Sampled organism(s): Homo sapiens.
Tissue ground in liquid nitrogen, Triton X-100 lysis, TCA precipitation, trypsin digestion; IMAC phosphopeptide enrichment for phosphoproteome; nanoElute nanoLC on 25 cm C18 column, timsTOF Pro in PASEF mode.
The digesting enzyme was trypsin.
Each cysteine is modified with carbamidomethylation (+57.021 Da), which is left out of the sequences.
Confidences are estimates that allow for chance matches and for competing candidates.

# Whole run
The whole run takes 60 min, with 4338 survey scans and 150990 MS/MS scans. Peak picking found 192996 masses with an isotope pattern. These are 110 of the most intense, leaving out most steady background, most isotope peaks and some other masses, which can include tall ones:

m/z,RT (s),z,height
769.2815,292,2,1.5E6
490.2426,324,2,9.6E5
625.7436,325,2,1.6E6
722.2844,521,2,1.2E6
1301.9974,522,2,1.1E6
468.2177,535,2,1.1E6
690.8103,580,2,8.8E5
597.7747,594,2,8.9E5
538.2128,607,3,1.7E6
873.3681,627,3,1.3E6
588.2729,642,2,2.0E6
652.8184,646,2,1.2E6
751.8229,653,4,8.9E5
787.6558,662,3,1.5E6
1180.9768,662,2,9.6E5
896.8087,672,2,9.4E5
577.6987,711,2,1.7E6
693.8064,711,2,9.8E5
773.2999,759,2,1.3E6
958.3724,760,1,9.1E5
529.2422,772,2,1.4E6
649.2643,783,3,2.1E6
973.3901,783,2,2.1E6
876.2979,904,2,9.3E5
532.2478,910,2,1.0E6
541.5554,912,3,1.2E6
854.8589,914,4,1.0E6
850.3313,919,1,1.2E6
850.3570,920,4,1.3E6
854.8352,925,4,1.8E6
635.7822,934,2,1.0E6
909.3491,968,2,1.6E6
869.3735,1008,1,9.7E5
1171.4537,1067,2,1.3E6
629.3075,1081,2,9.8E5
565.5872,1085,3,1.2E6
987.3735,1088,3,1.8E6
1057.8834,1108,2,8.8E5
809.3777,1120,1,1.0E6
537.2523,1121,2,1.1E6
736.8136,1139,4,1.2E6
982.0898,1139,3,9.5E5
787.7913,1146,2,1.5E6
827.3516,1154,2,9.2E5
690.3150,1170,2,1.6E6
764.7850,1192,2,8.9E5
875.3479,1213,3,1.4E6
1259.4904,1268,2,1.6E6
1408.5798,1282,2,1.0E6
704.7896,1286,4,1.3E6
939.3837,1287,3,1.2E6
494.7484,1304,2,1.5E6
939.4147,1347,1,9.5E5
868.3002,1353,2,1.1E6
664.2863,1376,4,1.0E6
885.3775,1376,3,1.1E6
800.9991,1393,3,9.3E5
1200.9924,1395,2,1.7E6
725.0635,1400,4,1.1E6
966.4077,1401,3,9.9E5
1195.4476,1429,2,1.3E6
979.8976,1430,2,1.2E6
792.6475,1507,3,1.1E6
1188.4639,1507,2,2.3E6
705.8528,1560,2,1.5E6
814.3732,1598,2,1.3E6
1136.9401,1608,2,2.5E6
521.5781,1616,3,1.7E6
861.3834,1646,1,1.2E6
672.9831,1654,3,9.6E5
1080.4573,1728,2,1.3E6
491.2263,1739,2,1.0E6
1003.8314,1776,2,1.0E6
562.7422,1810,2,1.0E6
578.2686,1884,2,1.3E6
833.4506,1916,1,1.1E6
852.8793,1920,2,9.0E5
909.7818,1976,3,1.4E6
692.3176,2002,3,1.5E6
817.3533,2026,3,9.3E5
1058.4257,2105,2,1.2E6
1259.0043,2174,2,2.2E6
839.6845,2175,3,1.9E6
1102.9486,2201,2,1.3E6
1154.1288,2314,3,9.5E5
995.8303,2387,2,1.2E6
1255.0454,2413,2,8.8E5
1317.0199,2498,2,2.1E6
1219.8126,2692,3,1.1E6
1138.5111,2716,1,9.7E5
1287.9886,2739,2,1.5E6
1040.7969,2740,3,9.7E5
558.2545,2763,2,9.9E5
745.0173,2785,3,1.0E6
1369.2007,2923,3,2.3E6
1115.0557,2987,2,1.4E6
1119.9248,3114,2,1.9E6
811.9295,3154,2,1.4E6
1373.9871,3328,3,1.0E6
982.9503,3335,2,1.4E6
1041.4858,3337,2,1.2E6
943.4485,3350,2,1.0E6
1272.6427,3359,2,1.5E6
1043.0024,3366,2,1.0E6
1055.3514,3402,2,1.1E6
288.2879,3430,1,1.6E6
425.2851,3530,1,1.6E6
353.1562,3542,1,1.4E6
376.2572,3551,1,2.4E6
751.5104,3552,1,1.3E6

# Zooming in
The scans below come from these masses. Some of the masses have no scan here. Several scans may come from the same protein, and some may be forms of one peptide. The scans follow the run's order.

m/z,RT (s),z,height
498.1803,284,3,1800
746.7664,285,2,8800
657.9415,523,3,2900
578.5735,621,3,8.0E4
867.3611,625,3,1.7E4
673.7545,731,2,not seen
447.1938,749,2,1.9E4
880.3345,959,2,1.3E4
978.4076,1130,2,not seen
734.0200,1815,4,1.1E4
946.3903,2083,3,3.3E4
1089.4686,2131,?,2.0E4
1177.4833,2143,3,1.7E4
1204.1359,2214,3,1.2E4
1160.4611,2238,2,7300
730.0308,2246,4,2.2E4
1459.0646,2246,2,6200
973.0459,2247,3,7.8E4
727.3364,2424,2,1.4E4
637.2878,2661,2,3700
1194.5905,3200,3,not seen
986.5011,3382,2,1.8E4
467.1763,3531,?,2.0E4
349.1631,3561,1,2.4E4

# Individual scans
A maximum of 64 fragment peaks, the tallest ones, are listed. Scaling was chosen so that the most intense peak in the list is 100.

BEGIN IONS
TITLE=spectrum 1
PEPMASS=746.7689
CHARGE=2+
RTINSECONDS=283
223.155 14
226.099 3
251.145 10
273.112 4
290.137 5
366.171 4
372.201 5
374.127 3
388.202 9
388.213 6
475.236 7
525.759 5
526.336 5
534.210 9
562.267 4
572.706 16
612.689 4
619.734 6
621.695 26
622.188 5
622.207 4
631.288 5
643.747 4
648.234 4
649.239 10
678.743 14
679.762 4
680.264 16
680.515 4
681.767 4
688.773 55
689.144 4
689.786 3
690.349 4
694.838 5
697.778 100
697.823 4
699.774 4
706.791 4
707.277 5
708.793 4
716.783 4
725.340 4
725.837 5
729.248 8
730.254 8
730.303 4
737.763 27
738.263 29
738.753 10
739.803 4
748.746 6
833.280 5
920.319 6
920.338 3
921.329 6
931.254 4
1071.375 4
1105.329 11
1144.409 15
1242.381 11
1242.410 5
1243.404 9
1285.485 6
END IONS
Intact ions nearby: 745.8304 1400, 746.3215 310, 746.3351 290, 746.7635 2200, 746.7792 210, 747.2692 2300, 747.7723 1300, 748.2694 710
ID: HLHSSS(+79.97)DDEDDR
Estimated confidence: 98%
Explained peaks: [(534.210, "y4+"), (649.239, "y5+ +D"), (931.254, "y7+ +S(+79.97)D"), (1105.329, "y9+ +SS"), (1242.381, "y10+ +H"), (621.695, "y10++"), (251.145, "b2+ +HL"), (388.213, "b3+ +H"), (475.236, "b4+ +S"), (562.267, "b5+ +S"), (273.112, "y2-NH3+"), (374.127, "y6-NH3++"), (833.280, "y7-H3PO4+"), (920.319, "y8-H3PO4+"), (1144.409, "y10-H3PO4+"), (572.706, "y10-H3PO4++"), (612.689, "y10-H2O++"), (631.288, "b6-H3PO4+"), (223.155, "a2+"), (697.778, "p-H3PO4++"), (737.763, "p-H2O++"), (738.263, "p-NH3++"), (921.329, "y8-H3PO4+ M+1")]

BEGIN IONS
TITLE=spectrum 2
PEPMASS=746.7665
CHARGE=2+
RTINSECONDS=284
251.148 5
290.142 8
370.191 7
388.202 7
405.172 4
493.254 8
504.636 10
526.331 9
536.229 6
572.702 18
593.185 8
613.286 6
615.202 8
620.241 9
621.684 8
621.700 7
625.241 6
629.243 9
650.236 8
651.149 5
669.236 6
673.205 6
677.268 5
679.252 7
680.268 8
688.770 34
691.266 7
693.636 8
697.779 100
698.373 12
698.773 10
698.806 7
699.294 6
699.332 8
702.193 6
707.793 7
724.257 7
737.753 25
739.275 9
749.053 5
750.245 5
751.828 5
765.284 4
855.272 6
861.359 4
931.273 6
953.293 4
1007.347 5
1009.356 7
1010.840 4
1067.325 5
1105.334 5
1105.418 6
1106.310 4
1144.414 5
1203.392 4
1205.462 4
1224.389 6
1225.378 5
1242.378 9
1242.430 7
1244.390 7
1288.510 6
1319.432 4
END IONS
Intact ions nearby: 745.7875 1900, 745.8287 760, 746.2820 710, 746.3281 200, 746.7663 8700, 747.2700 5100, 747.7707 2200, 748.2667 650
The same precursor as scan 1 and at about the same time. Recurring here: scan 1's b2+, y7+, y9+, y10+ and y10++.
ID: HLHSSS(+79.97)DDEDDR
Estimated confidence: 50%
Other possibilities: HLHS(+79.97)SSDDEDDR 25%; HLHSS(+79.97)SDDEDDR 20%
Too few site-determining ions to place the modification firmly.
Explained peaks (first sequence): [(290.142, "y2+ +DR"), (405.172, "y3+ +D"), (931.273, "y7+"), (1105.334, "y9+ +SS"), (1242.378, "y10+ +H"), (621.700, "y10++"), (251.148, "b2+ +HL"), (388.202, "b3+ +H"), (1203.392, "b10+"), (1007.347, "y9-H3PO4+"), (1144.414, "y10-H3PO4+"), (1224.389, "y10-H2O+"), (1225.378, "y10-NH3+"), (572.702, "y10-H3PO4++"), (629.243, "y11-H3PO4++"), (669.236, "y11-H2O++"), (370.191, "b3-H2O+"), (861.359, "b8-H3PO4+"), (1105.418, "b10-H3PO4+"), (593.185, "b10-H2O++"), (697.779, "p-H3PO4++"), (737.753, "p-H2O++")]

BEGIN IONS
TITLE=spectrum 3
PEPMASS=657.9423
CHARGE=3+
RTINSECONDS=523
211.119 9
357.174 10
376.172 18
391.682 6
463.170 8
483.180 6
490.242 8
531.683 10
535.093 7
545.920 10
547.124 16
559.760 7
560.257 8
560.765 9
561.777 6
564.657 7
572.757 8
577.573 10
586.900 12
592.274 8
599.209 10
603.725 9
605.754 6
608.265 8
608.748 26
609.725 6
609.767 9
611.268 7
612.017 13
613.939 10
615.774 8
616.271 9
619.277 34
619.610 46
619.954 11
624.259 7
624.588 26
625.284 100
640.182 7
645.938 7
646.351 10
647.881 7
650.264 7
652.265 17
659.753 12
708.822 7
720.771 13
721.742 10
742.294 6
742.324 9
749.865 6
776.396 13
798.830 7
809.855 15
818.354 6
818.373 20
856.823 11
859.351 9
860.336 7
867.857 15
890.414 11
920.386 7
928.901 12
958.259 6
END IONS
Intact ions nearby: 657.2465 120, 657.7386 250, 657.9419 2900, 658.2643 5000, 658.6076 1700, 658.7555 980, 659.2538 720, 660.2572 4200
ID: THHLHSS(+79.97)SDDEDDRLK
Estimated confidence: 40%
Other possibilities: THHLHS(+79.97)SSDDEDDRLK 35%; THHLHSSS(+79.97)DDEDDRLK 25%
Too few site-determining ions to place the modification firmly.
Explained peaks (first sequence): [(646.351, "y5+"), (890.414, "y7+ +DE"), (742.294, "y12++"), (798.830, "y13++ +L"), (624.259, "y15+++ +HH"), (376.172, "b3+ +THH"), (357.174, "b6++ +LHS"), (599.209, "b10++"), (856.823, "b14++"), (818.373, "y14-H3PO4++"), (391.682, "b7-H3PO4++"), (211.119, "a2+"), (625.284, "p-H3PO4+++"), (652.265, "p-NH3+++")]

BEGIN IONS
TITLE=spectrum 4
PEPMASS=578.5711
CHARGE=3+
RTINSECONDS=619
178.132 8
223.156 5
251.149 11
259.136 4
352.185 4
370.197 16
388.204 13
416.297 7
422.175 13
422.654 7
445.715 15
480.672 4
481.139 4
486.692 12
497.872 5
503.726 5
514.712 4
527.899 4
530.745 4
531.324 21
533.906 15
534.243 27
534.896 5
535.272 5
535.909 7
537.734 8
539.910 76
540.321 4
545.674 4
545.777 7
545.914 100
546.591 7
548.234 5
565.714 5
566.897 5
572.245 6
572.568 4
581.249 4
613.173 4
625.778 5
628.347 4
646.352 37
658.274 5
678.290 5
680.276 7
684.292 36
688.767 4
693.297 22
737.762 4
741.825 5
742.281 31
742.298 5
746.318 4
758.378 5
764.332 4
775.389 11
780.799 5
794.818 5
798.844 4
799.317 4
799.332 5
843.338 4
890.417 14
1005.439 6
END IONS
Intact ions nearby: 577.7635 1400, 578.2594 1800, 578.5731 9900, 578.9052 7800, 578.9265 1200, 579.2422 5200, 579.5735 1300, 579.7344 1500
Compared with scan 1, the neutral mass is about 241.17 Da heavier. Shared peaks include that scan's b2+ and b3+. Moved by the same mass, divided by the ion's charge: that scan's y4+ to 775.389 (y6+ here), y5+ to 890.417 (y7+ here), y10++ to 742.281 (y12++ here).
ID: HLHSSS(+79.97)DDEDDRLK
Estimated confidence: 65%
Other possibilities: HLHSS(+79.97)SDDEDDRLK 25%; HLHS(+79.97)SSDDEDDRLK 10%
Too few site-determining ions to place the modification firmly.
Explained peaks (first sequence): [(416.297, "y3+ +RLK"), (531.324, "y4+ +D"), (646.352, "y5+ +D"), (775.389, "y6+ +E"), (890.417, "y7+ +D"), (445.715, "y7++"), (1005.439, "y8+ +D"), (742.281, "y12++"), (798.844, "y13++ +L"), (251.149, "b2+ +HL"), (388.204, "b3+ +H"), (422.654, "b7++"), (737.762, "b12++"), (628.347, "y5-H2O+"), (758.378, "y6-NH3+"), (537.734, "y9-H3PO4++"), (581.249, "y10-H3PO4++"), (693.297, "y12-H3PO4++"), (370.197, "b3-H2O+"), (746.318, "b7-H3PO4+"), (688.767, "b12-H3PO4++"), (223.156, "a2+"), (545.914, "p-H3PO4+++"), (572.568, "p-H2O+++")]

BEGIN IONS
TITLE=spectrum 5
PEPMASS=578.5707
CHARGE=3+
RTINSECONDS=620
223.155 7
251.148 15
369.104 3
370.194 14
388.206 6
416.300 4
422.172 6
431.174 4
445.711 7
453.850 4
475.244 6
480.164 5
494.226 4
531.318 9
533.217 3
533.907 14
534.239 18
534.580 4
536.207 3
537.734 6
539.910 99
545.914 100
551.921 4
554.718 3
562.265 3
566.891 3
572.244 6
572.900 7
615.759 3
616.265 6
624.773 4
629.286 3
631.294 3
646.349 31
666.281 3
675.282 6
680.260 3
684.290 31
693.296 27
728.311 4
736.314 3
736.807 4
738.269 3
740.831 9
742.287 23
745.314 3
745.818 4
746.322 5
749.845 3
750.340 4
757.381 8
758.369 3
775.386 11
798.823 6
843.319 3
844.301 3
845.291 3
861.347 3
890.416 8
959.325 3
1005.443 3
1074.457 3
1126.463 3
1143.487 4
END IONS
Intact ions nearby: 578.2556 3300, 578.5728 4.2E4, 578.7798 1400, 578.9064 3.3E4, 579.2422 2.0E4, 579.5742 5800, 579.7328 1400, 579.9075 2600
Relative to scan 1, the neutral mass is about 241.17 Da heavier. Recurring here: that scan's b2+, b3+, b4+ and b5+. Shifted by that mass, divided by the ion's charge: that scan's y4+ to 775.386 (y6+ here), y5+ to 890.416 (y7+ here), y10++ to 742.287 (y12++ here).
ID: HLHSSS(+79.97)DDEDDRLK
Estimated confidence: 90%
Explained peaks: [(416.300, "y3+ +RLK"), (531.318, "y4+ +D"), (646.349, "y5+ +D"), (775.386, "y6+ +E"), (890.416, "y7+ +D"), (445.711, "y7++"), (1005.443, "y8+ +D"), (742.287, "y12++"), (798.823, "y13++ +L"), (251.148, "b2+ +HL"), (388.206, "b3+ +H"), (475.244, "b4+ +S"), (562.265, "b5+ +S"), (844.301, "b7+ +S(+79.97)D"), (959.325, "b8+ +D"), (480.164, "b8++"), (757.381, "y6-H2O+"), (758.369, "y6-NH3+"), (494.226, "y8-H2O++"), (1074.457, "y9-H3PO4+"), (537.734, "y9-H3PO4++"), (624.773, "y11-H3PO4++"), (693.296, "y12-H3PO4++"), (749.845, "y13-H3PO4++"), (370.194, "b3-H2O+"), (631.294, "b6-H3PO4+"), (746.322, "b7-H3PO4+"), (861.347, "b8-H3PO4+"), (431.174, "b8-H3PO4++"), (745.314, "b13-H3PO4++"), (223.155, "a2+"), (545.914, "p-H3PO4+++"), (572.900, "p-NH3+++"), (745.818, "b13-H3PO4++ M+1"), (750.340, "y13-H3PO4++ M+1")]

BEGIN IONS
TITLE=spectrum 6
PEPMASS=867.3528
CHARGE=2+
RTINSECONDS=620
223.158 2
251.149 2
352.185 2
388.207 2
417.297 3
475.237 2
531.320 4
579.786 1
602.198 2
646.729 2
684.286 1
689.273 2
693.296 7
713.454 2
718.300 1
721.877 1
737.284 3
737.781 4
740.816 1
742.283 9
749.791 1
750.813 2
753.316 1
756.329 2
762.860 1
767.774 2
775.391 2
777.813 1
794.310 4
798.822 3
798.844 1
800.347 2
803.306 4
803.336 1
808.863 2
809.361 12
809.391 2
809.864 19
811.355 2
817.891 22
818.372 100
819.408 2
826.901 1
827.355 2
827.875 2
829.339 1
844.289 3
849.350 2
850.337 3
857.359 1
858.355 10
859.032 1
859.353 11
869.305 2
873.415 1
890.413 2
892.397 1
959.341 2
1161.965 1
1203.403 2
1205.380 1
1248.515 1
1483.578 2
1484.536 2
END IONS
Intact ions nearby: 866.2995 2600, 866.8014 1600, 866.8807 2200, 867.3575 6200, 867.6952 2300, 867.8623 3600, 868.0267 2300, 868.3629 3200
Same neutral mass as scan 5, in a different charge state and at about the same time. A modification may sit on another residue here, which would move the fragments between the two sites. Shared peaks include scan 5's b3+, b4+, b7+, y4+, y6+, y7+, y12++ and y13++.
ID: HLHSS(+79.97)SDDEDDRLK
Estimated confidence: 55%
Other possibilities: HLHSSS(+79.97)DDEDDRLK 35%; HLHS(+79.97)SSDDEDDRLK 5%
Too few site-determining ions to place the modification firmly.
Explained peaks (first sequence): [(531.320, "y4+"), (775.391, "y6+ +ED"), (890.413, "y7+ +D"), (1483.578, "y12+"), (742.283, "y12++"), (798.822, "y13++ +L"), (251.149, "b2+ +HL"), (388.207, "b3+ +H"), (475.237, "b4+ +S"), (844.289, "b7+ +S(+79.97)SD"), (1203.403, "b10+ +DED"), (602.198, "b10++"), (794.310, "b13++ +DRL"), (1248.515, "y11-H3PO4+"), (693.296, "y12-H3PO4++"), (223.158, "a2+"), (818.372, "p-H3PO4++"), (858.355, "p-H2O++")]

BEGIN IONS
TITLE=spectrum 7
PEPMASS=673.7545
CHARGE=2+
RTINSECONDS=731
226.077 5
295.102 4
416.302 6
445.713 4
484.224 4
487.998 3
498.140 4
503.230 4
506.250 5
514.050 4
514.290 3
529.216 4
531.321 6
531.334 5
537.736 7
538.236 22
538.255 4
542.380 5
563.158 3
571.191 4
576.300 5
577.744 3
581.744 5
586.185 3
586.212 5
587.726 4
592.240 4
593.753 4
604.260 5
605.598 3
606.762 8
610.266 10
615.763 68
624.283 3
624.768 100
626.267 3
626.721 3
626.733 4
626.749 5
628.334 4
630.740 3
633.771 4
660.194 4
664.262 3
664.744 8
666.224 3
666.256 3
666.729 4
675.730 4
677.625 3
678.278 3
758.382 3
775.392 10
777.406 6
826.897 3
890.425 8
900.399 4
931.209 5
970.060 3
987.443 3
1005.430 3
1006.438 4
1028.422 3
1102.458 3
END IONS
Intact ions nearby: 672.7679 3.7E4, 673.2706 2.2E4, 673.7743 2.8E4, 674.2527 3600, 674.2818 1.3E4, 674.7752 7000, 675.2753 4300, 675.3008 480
Compared with scan 5, the neutral mass is about 387.20 Da lighter. Recurring here: that scan's y3+, y4+, y6+, y7+, y7++ and y8+.
ID: SSS(+79.97)DDEDDRLK
Estimated confidence: 85%
Other possibilities: S(+79.97)SSDDEDDRLK 10%
Too few site-determining ions to place the modification firmly.
Explained peaks (first sequence): [(416.302, "y3+ +RLK"), (531.321, "y4+ +D"), (775.392, "y6+ +ED"), (890.425, "y7+ +D"), (445.713, "y7++"), (1005.430, "y8+ +D"), (503.230, "y8++"), (931.209, "b8+"), (514.290, "y4-NH3+"), (628.334, "y5-H2O+"), (758.382, "y6-NH3+"), (987.443, "y8-H2O+"), (537.736, "y9-H3PO4++"), (624.768, "p-H3PO4++"), (664.744, "p-H2O++"), (1006.438, "y8+ M+1")]

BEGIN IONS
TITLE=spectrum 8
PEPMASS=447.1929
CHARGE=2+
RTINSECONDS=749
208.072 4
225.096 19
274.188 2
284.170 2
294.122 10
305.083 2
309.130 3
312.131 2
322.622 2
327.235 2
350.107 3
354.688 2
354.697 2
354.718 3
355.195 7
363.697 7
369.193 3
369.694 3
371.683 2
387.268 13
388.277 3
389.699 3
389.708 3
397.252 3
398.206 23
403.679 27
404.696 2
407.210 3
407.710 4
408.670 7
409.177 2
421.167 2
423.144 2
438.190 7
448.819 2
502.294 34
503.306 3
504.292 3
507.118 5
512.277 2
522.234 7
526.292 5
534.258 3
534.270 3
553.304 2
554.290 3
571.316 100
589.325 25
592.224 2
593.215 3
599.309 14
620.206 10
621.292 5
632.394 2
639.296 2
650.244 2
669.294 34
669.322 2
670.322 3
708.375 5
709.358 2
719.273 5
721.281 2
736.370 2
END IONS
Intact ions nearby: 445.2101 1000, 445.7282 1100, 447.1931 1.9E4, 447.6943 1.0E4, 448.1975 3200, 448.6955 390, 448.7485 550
ID: SHS(+79.97)DLVR
Estimated confidence: 99%
Explained peaks: [(274.188, "y2+ +VR"), (387.268, "y3+ +L"), (502.294, "y4+ +D"), (669.294, "y5+ +S(+79.97)"), (403.679, "y6++ +H"), (225.096, "b2+ +SH"), (507.118, "b4+ +S(+79.97)D"), (620.206, "b5+ +L"), (719.273, "b6+ +V"), (571.316, "y5-H3PO4+"), (708.375, "y6-H3PO4+"), (354.697, "y6-H3PO4++"), (294.122, "b3-H3PO4+"), (522.234, "b5-H3PO4+"), (621.292, "b6-H3PO4+"), (398.206, "p-H3PO4++"), (438.190, "p-H2O++")]

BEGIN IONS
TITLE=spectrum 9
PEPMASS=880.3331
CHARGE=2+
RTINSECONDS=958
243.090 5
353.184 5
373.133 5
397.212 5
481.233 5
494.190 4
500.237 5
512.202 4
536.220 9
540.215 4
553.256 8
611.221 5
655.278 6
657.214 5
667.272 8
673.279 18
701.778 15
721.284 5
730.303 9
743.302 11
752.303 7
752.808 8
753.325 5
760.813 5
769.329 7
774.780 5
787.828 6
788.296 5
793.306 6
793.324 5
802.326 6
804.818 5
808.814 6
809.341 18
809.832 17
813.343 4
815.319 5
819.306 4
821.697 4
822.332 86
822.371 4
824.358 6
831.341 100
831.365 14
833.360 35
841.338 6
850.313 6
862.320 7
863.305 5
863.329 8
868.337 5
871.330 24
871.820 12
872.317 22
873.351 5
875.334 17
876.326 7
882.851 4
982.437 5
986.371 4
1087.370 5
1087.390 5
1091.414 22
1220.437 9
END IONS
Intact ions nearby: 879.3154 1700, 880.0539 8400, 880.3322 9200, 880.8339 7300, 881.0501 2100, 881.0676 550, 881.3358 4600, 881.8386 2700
ID: SATS(+79.97)LESESDHNSCR
Estimated confidence: 95%
Explained peaks: [(536.220, "y4+"), (673.279, "y5+ +H"), (788.296, "y6+ +D"), (875.334, "y7+ +S"), (1091.414, "y9+ +SE"), (1220.437, "y10+ +E"), (667.272, "y11++ +L"), (540.215, "b5+"), (1087.390, "b10+"), (655.278, "y5-H2O+"), (986.371, "y8-H2O+"), (494.190, "y8-NH3++"), (701.778, "y12-H3PO4++"), (752.303, "y13-H3PO4++"), (787.828, "y14-H3PO4++"), (831.341, "p-H3PO4++"), (871.330, "p-H2O++"), (871.820, "p-NH3++"), (752.808, "y13-H3PO4++ M+1"), (872.317, "p-NH3++ M+1")]

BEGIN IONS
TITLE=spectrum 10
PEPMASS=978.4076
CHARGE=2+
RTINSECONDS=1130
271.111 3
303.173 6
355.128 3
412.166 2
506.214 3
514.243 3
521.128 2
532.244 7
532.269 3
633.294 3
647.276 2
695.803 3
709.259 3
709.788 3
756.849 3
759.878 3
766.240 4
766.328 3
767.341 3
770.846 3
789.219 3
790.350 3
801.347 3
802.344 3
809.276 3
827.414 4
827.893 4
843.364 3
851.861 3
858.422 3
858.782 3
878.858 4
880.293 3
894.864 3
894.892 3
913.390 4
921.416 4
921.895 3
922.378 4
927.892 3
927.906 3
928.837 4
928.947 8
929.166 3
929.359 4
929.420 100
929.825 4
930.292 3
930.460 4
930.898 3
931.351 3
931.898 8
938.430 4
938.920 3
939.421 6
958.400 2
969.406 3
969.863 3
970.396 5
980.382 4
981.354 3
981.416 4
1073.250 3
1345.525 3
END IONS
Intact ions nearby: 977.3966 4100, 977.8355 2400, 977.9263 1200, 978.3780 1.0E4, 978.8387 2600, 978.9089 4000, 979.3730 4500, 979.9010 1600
ID: no peptide assigned

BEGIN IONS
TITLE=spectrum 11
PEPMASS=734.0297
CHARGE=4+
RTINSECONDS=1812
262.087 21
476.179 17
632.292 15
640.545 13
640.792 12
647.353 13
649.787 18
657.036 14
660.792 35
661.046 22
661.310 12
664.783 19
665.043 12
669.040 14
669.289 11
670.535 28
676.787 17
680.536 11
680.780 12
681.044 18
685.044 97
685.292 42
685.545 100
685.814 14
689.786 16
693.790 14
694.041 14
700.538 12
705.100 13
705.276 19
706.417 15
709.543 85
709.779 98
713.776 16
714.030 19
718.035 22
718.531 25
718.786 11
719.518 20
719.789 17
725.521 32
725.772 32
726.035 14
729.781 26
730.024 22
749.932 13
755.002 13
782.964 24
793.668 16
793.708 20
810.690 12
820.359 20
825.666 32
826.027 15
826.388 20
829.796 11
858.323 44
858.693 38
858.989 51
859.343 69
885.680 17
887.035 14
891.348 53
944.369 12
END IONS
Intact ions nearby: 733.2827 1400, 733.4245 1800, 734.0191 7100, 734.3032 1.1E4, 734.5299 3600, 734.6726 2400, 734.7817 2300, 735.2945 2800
ID: unidentified

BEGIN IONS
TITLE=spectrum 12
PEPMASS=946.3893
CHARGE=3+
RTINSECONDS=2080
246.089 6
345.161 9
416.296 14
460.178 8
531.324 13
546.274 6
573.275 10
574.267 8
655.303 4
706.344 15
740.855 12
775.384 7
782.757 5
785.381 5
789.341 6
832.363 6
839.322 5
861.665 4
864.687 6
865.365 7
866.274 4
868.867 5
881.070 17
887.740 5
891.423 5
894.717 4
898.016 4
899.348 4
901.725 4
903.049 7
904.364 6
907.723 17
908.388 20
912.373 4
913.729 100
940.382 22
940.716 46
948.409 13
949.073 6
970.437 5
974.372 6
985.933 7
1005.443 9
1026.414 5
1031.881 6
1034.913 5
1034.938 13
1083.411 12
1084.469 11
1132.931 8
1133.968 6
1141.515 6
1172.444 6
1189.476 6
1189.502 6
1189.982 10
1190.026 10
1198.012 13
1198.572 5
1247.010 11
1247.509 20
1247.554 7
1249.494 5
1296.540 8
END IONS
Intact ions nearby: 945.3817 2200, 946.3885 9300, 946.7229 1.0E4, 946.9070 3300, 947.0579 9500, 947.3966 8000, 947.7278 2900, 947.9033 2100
Against scan 5, this peptide measures about 1103.46 Da heavier. Shared peaks include scan 5's y3+, y4+, y6+ and y8+. Shifted by that mass, divided by the ion's charge: that scan's b8++ to 1031.881 (b17++ here).
ID: NMVDLVNTHHLHS(+79.97)SS(+79.97)DDEDDRLK
Estimated confidence: 60%
Other possibilities: NMVDLVNTHHLHSS(+79.97)S(+79.97)DDEDDRLK 25%; NMVDLVNTHHLHS(+79.97)S(+79.97)SDDEDDRLK 10%
Too few site-determining ions to place the modification firmly.
Explained peaks (first sequence): [(416.296, "y3+ +RLK"), (531.324, "y4+ +D"), (775.384, "y6+ +ED"), (1005.443, "y8+ +DD"), (1172.444, "y9+ +S(+79.97)"), (1026.414, "y16++"), (1083.411, "y17++ +N"), (1132.931, "y18++ +V"), (1189.502, "y19++ +L"), (1247.010, "y20++ +D"), (1296.540, "y21++ +V"), (246.089, "b2+ +NM"), (345.161, "b3+ +V"), (460.178, "b4+ +D"), (573.275, "b5+ +L"), (706.344, "b12++"), (974.372, "b16++"), (1031.881, "b17++ +D"), (1198.012, "y20-H3PO4++"), (1247.554, "y21-H3PO4++"), (655.303, "b6-NH3+"), (740.855, "b13-H3PO4++"), (913.729, "p-H3PO4+++"), (940.382, "p-H2O+++"), (940.716, "p-NH3+++"), (1247.509, "y20++ M+1")]

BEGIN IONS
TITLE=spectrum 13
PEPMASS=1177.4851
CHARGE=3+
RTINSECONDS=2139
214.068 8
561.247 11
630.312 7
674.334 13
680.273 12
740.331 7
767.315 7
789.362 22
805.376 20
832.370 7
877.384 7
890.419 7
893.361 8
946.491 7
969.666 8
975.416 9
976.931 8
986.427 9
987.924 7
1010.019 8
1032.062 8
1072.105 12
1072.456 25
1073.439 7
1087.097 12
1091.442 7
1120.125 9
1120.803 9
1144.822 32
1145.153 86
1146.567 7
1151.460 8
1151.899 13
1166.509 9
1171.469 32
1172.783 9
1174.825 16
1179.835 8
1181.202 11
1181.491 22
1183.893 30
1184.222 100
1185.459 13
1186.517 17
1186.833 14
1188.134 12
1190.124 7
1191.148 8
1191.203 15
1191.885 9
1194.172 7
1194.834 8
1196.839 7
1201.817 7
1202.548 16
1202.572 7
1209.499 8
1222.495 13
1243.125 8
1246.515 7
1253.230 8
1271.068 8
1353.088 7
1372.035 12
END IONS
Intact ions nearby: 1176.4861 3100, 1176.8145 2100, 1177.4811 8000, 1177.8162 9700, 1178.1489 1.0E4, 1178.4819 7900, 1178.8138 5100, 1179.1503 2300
ID: SSSLDALDADSEGEGHS(+79.97)EPSHICYTPGSQSSSR
Estimated confidence: 45%
Other possibilities: SSSLDALDADS(+79.97)EGEGHSEPSHICYTPGSQSSSR 30%; SSSLDALDADSEGEGHSEPS(+79.97)HICYTPGSQSSSR 5%
Too few site-determining ions to place the modification firmly.
Explained peaks (first sequence): [(805.376, "y8+"), (740.331, "y13++"), (832.370, "y15++ +PS"), (561.247, "b6+"), (674.334, "b7+ +L"), (789.362, "b8+ +D"), (975.416, "b10+ +AD"), (1151.460, "b22++"), (1144.822, "p-H3PO4+++"), (1171.469, "p-H2O+++"), (1145.153, "p-H3PO4+++ M+1")]

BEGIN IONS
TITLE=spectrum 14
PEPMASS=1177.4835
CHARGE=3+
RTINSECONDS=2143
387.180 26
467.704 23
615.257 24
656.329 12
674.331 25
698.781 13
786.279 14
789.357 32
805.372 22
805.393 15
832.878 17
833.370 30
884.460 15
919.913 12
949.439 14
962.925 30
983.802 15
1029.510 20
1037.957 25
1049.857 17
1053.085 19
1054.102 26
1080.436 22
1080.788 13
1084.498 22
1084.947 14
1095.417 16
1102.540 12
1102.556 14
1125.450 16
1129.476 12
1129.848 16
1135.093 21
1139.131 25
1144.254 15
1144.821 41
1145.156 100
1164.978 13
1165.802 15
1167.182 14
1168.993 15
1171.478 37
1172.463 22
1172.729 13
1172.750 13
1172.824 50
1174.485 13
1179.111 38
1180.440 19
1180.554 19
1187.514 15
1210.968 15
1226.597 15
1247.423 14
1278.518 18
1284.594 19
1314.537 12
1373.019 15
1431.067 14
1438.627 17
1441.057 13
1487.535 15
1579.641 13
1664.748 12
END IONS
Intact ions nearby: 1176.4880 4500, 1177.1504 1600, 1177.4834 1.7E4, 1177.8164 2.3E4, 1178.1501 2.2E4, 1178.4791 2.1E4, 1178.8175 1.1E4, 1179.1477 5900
ID: SSSLDALDADSEGEGHSEPSHICYT(+79.97)PGSQSSSR
Estimated confidence: 50%
Other possibilities: SSSLDALDADSEGEGHSEPS(+79.97)HICYTPGSQSSSR 5%
Too few site-determining ions to place the modification firmly.
Explained peaks (first sequence): [(805.372, "y8+"), (1278.518, "y23++"), (674.331, "b7+"), (789.357, "b8+ +D"), (656.329, "b7-H2O+"), (1314.537, "b25-H3PO4++"), (1144.821, "p-H3PO4+++"), (1171.478, "p-H2O+++"), (1145.156, "p-H3PO4+++ M+1")]

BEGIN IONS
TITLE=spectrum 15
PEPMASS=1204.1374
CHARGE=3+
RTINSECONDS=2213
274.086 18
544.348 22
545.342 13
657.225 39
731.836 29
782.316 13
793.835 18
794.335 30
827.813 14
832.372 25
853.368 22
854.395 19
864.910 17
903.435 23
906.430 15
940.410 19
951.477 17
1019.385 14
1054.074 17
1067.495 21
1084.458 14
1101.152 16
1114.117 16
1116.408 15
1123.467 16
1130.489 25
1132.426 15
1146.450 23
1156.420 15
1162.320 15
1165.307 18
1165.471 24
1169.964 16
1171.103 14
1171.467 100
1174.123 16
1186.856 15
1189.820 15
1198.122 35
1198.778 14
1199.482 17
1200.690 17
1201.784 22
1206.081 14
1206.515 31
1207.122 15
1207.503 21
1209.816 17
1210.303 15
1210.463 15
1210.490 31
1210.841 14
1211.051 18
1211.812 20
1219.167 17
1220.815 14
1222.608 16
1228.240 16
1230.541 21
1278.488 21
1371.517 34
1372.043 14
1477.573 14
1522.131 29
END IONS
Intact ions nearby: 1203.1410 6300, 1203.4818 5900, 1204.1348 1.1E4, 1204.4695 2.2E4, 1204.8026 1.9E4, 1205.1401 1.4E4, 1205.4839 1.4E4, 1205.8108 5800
ID: S(+79.97)SSLDALDADS(+79.97)EGEGHSEPSHICYTPGSQSSSR
Estimated confidence: 25%
Other possibilities: S(+79.97)S(+79.97)SLDALDADSEGEGHSEPSHICYTPGSQSSSR 10%; S(+79.97)SS(+79.97)LDALDADSEGEGHSEPSHICYTPGSQSSSR 10%; SS(+79.97)SLDALDADS(+79.97)EGEGHSEPSHICYTPGSQSSSR 5%
Too few site-determining ions to place the modification firmly.
Explained peaks (first sequence): [(906.430, "y9+"), (832.372, "y15++"), (940.410, "y17++ +SE"), (1130.489, "y21++"), (1278.488, "y23++ +S(+79.97)E"), (1371.517, "y25++ +AD"), (731.836, "y13-NH3++"), (1171.467, "p-H3PO4+++"), (1198.122, "p-H2O+++")]

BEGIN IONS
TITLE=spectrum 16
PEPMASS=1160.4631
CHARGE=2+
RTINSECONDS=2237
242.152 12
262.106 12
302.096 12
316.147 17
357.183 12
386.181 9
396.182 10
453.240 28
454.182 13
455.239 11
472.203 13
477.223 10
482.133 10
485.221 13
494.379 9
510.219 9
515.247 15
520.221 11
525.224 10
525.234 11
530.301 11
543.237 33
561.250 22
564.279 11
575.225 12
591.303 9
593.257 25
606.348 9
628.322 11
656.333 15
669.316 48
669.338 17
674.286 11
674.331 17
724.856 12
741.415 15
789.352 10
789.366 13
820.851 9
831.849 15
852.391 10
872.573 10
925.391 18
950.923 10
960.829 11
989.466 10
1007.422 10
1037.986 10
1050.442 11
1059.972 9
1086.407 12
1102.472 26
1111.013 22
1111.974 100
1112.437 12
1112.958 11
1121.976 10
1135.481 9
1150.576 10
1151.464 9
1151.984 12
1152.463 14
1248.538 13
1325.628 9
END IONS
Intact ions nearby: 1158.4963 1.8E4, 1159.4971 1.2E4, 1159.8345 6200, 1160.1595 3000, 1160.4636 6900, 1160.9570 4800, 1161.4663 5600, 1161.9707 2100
ID: SSSLDALDADS(+79.97)EGEGHSEPSHI
Estimated confidence: 85%
Other possibilities: SSSLDALDADSEGEGHS(+79.97)EPSHI 5%
Too few site-determining ions to place the modification firmly.
Explained peaks (first sequence): [(453.240, "y4+"), (669.316, "y6+ +SE"), (262.106, "b3+ +SSS"), (561.250, "b6+ +LDA"), (674.331, "b7+ +L"), (789.366, "b8+ +D"), (564.279, "y5-H2O+"), (357.183, "b4-H2O+"), (472.203, "b5-H2O+"), (543.237, "b6-H2O+"), (656.333, "b7-H2O+"), (820.851, "b17-H3PO4++"), (1151.464, "p-H2O++"), (302.096, "int(DAD)"), (316.147, "int(SLD)")]

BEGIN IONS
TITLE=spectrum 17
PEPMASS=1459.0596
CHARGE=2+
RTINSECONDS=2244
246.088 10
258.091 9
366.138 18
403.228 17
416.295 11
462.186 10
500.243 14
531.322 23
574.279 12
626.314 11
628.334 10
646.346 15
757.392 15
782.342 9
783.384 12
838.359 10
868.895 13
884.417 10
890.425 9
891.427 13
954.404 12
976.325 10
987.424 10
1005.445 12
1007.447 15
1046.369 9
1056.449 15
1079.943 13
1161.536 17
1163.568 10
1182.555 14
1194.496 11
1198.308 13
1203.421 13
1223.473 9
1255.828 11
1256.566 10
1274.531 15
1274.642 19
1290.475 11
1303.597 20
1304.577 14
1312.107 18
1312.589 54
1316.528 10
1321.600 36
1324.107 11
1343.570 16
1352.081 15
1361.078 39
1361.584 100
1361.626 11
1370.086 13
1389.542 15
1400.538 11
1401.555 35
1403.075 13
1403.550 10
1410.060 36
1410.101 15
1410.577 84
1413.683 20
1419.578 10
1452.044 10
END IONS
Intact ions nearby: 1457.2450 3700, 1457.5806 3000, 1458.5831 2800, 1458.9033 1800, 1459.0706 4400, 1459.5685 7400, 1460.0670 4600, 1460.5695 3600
Against scan 5, this peptide measures about 1183.41 Da heavier. Recurring here: scan 5's y3+, y4+, y5+, y7+ and y8+.
ID: NMVDLVNTHHLHS(+79.97)S(+79.97)S(+79.97)DDEDDRLK
Estimated confidence: 85%
Explained peaks: [(416.295, "y3+ +RLK"), (531.322, "y4+ +D"), (646.346, "y5+ +D"), (890.425, "y7+ +DE"), (1005.445, "y8+ +D"), (246.088, "b2+ +NM"), (1161.536, "b10+"), (1274.642, "b11+ +L"), (628.334, "y5-H2O+"), (757.392, "y6-H2O+"), (987.424, "y8-H2O+"), (1007.447, "b9-NH3+"), (1410.060, "p-H3PO4++")]

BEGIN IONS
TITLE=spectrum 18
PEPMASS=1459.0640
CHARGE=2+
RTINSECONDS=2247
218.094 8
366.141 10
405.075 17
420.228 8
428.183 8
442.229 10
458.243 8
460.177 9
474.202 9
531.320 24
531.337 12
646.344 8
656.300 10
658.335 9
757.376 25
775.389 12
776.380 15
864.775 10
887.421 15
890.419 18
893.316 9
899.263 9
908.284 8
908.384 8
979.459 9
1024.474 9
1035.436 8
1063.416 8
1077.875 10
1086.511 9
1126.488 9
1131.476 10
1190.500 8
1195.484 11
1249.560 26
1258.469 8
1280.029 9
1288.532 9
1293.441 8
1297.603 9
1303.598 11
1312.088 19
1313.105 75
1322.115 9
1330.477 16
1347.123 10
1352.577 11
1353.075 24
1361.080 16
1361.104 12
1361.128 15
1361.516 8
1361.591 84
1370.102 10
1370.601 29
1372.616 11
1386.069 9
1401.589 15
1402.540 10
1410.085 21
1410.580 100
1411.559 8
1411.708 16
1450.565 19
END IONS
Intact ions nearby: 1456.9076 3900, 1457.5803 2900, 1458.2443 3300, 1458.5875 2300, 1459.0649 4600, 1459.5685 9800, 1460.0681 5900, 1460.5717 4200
The same precursor as scan 17 and at about the same time. Recurring here: that scan's y4+, y5+ and y7+.
ID: NMVDLVNTHHLHS(+79.97)S(+79.97)S(+79.97)DDEDDRLK
Estimated confidence: 75%
Explained peaks: [(531.320, "y4+"), (646.344, "y5+ +D"), (775.389, "y6+ +E"), (890.419, "y7+ +D"), (460.177, "b4+"), (887.421, "b8+"), (1024.474, "b9+ +H"), (1411.708, "b12+ +HLH"), (757.376, "y6-H2O+"), (1353.075, "y22-H3PO4++"), (218.094, "a2+"), (1410.085, "p-H3PO4++"), (1450.565, "p-NH3++"), (442.229, "int(DLVN)")]

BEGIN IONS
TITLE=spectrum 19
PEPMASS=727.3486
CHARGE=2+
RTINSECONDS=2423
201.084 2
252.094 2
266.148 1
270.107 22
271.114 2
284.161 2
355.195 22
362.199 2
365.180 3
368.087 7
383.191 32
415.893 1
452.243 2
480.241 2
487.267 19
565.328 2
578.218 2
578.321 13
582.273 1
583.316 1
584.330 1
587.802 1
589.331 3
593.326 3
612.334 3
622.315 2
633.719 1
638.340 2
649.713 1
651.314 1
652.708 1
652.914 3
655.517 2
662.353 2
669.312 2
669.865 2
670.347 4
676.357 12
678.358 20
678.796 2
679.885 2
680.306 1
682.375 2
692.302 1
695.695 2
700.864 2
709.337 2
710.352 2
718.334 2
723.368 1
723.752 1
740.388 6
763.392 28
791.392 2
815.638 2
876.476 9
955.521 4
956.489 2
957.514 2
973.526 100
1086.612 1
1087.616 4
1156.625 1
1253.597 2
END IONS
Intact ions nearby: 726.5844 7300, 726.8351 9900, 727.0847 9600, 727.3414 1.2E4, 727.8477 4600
ID: AES(+79.97)LPLSSNLQSK
Estimated confidence: 99%
Explained peaks: [(362.199, "y3+ +QSK"), (589.331, "y5+ +NL"), (676.357, "y6+ +S"), (763.392, "y7+ +S"), (876.476, "y8+ +L"), (973.526, "y9+ +P"), (487.267, "y9++"), (1086.612, "y10+ +L"), (1253.597, "y11+ +S(+79.97)"), (201.084, "b2+ +AE"), (368.087, "b3+ +S(+79.97)"), (578.218, "b5+ +LP"), (955.521, "y9-H2O+"), (956.489, "y9-NH3+"), (578.321, "y11-H3PO4++"), (270.107, "b3-H3PO4+"), (383.191, "b4-H3PO4+"), (480.241, "b5-H3PO4+"), (593.326, "b6-H3PO4+"), (678.358, "p-H3PO4++"), (718.334, "p-H2O++"), (612.334, "int(PLSSNL)")]

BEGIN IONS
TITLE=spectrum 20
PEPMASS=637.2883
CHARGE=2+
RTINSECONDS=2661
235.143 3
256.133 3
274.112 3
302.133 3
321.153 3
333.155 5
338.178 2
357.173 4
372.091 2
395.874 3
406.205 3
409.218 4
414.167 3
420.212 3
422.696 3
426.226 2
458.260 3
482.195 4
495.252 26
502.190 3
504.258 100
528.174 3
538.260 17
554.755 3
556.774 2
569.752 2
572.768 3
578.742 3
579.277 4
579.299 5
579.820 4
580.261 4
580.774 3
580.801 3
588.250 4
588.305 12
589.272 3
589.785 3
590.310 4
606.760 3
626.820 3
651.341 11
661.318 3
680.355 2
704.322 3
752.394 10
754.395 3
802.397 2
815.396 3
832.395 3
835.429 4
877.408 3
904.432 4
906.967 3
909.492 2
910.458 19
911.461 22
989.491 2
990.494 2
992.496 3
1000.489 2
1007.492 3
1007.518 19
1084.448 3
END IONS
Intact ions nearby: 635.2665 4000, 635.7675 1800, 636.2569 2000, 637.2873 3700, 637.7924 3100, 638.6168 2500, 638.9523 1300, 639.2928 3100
ID: S(+79.97)VPGTTLESFR
Estimated confidence: 99%
Explained peaks: [(409.218, "y3+ +SFR"), (538.260, "y4+ +E"), (651.341, "y5+ +L"), (752.394, "y6+ +T"), (910.458, "y8+ +GT"), (1007.518, "y9+ +P"), (504.258, "y9++"), (835.429, "y7-H2O+"), (989.491, "y9-H2O+"), (990.494, "y9-NH3+"), (495.252, "y9-H2O++"), (588.305, "p-H3PO4++"), (357.173, "int(PGTT)"), (911.461, "y8+ M+1")]

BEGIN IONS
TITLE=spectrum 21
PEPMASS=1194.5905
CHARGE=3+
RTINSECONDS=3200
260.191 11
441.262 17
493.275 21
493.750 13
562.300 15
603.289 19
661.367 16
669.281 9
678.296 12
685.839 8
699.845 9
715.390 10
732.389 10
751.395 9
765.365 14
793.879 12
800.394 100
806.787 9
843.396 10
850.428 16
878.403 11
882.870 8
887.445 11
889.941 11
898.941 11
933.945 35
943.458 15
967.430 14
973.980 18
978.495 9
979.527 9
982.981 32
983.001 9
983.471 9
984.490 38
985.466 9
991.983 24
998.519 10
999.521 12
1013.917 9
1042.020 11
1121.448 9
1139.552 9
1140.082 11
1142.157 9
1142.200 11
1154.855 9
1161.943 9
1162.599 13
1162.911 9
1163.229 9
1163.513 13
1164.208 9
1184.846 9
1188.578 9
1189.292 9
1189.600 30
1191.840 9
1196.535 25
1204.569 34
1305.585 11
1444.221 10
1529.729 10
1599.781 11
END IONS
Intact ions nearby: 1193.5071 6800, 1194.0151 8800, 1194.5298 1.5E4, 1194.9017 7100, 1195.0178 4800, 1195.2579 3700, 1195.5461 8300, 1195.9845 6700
ID: VSGEEELHTGPPAPQGPLSVPQGLPTQSLAS(+79.97)PPAR
Estimated confidence: 60%
Explained peaks: [(678.296, "y6+"), (878.403, "y8+ +SL"), (1204.569, "y11+ +PTQ"), (1599.781, "y15+"), (800.394, "y15++"), (998.519, "y19++"), (1529.729, "b15+"), (765.365, "b15++"), (793.879, "b16++ +G"), (898.941, "b18++ +PL"), (991.983, "b20++ +SV"), (1189.600, "b24++"), (751.395, "y15-H3PO4++"), (889.941, "b18-H2O++"), (933.945, "b19-NH3++"), (982.981, "b20-H2O++"), (983.471, "b20-NH3++"), (1444.221, "b29-NH3++"), (1161.943, "p-H3PO4+++"), (1188.578, "p-H2O+++"), (493.275, "int(PQGPL)")]

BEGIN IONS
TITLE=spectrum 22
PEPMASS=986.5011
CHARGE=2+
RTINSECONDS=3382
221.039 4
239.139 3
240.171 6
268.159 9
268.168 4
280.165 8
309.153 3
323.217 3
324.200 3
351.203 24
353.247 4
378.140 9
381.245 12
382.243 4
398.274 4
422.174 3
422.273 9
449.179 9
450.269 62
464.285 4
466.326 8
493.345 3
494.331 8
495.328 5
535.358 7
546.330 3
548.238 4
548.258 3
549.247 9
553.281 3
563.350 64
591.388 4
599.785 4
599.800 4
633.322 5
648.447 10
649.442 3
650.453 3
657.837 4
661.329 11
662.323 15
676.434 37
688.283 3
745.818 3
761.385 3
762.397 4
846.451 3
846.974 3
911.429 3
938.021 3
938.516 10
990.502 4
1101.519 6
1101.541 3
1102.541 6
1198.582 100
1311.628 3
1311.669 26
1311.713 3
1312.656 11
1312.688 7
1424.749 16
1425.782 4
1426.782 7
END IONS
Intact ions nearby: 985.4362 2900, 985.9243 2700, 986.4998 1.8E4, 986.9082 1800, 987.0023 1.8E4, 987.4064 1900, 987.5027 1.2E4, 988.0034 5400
ID: S(+79.97)LPAVLLPGGPEVMELNR
Estimated confidence: 99%
Explained peaks: [(662.323, "y5+"), (761.385, "y6+ +V"), (1101.541, "y10+"), (1198.582, "y11+ +P"), (599.800, "y11++"), (1311.669, "y12+ +L"), (1424.749, "y13+ +L"), (846.451, "y16++ +PAV"), (378.140, "b3+ +S(+79.97)LP"), (449.179, "b4+ +A"), (548.258, "b5+ +V"), (661.329, "b6+ +L"), (280.165, "b3-H3PO4+"), (351.203, "b4-H3PO4+"), (450.269, "b5-H3PO4+"), (563.350, "b6-H3PO4+"), (676.434, "b7-H3PO4+"), (309.153, "int(PGGP)"), (381.245, "int(LPAV)"), (494.331, "int(PAVLL)"), (591.388, "int(PAVLLP)")]

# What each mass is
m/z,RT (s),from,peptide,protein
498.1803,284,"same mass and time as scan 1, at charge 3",HLHSSS(+79.97)DDEDDR,PPP6R1
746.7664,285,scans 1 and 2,HLHSSS(+79.97)DDEDDR,PPP6R1
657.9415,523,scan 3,THHLHSS(+79.97)SDDEDDRLK (site uncertain),PPP6R1
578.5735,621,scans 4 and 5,HLHSSS(+79.97)DDEDDRLK,PPP6R1
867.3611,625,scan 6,HLHSS(+79.97)SDDEDDRLK (site uncertain),PPP6R1
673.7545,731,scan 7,SSS(+79.97)DDEDDRLK (site uncertain),PPP6R1
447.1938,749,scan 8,SHS(+79.97)DLVR,ARHGEF28 (or a close relative)
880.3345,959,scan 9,SATS(+79.97)LESESDHNSCR,ARHGEF28
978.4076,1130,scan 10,no label,-
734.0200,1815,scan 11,no label,-
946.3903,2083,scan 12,NMVDLVNTHHLHS(+79.97)SS(+79.97)DDEDDRLK (site uncertain),PPP6R1
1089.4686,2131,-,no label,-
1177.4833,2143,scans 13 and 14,SSSLDALDADSEGEGHSEPSHICYT(+79.97)PGSQSSSR (uncertain),"ARHGEF28, if the peptide is right"
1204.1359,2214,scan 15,S(+79.97)SSLDALDADS(+79.97)EGEGHSEPSHICYTPGSQSSSR (only a guess),"ARHGEF28, if the peptide is right"
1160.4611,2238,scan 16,SSSLDALDADS(+79.97)EGEGHSEPSHI (site uncertain),ARHGEF28
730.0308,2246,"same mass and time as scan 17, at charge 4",NMVDLVNTHHLHS(+79.97)S(+79.97)S(+79.97)DDEDDRLK,PPP6R1
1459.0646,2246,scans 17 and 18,NMVDLVNTHHLHS(+79.97)S(+79.97)S(+79.97)DDEDDRLK,PPP6R1
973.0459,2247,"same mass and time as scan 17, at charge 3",NMVDLVNTHHLHS(+79.97)S(+79.97)S(+79.97)DDEDDRLK,PPP6R1
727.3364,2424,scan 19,AES(+79.97)LPLSSNLQSK,ARHGEF28
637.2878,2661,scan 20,S(+79.97)VPGTTLESFR,ARHGEF28
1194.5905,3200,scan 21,VSGEEELHTGPPAPQGPLSVPQGLPTQSLAS(+79.97)PPAR (uncertain),"PPP6R1, if the peptide is right"
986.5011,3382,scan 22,S(+79.97)LPAVLLPGGPEVMELNR,ARHGEF28
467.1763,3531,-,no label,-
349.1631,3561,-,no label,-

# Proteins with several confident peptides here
- Scans 1, 2, 3, 4, 5, 6, 7, 12 and 17: 5 peptides of Serine/threonine-protein phosphatase 6 regulatory subunit 1 (PPP6R1, Q9UPN7). These scans cover residues 517-539 of its 881 residues. Scans 18 and 21 may belong here too.
- Scans 8, 9, 13, 16, 19, 20 and 22: 7 peptides of Rho guanine nucleotide exchange factor 28 (ARHGEF28, Q8N1W1). These scans cover residues 476-508, 533-545, 758-768, 770-784, 1538-1555 and 1598-1604 of its 1705 residues. 1 of the peptides could also come from a close relative. Scans 14 and 15 may belong here too.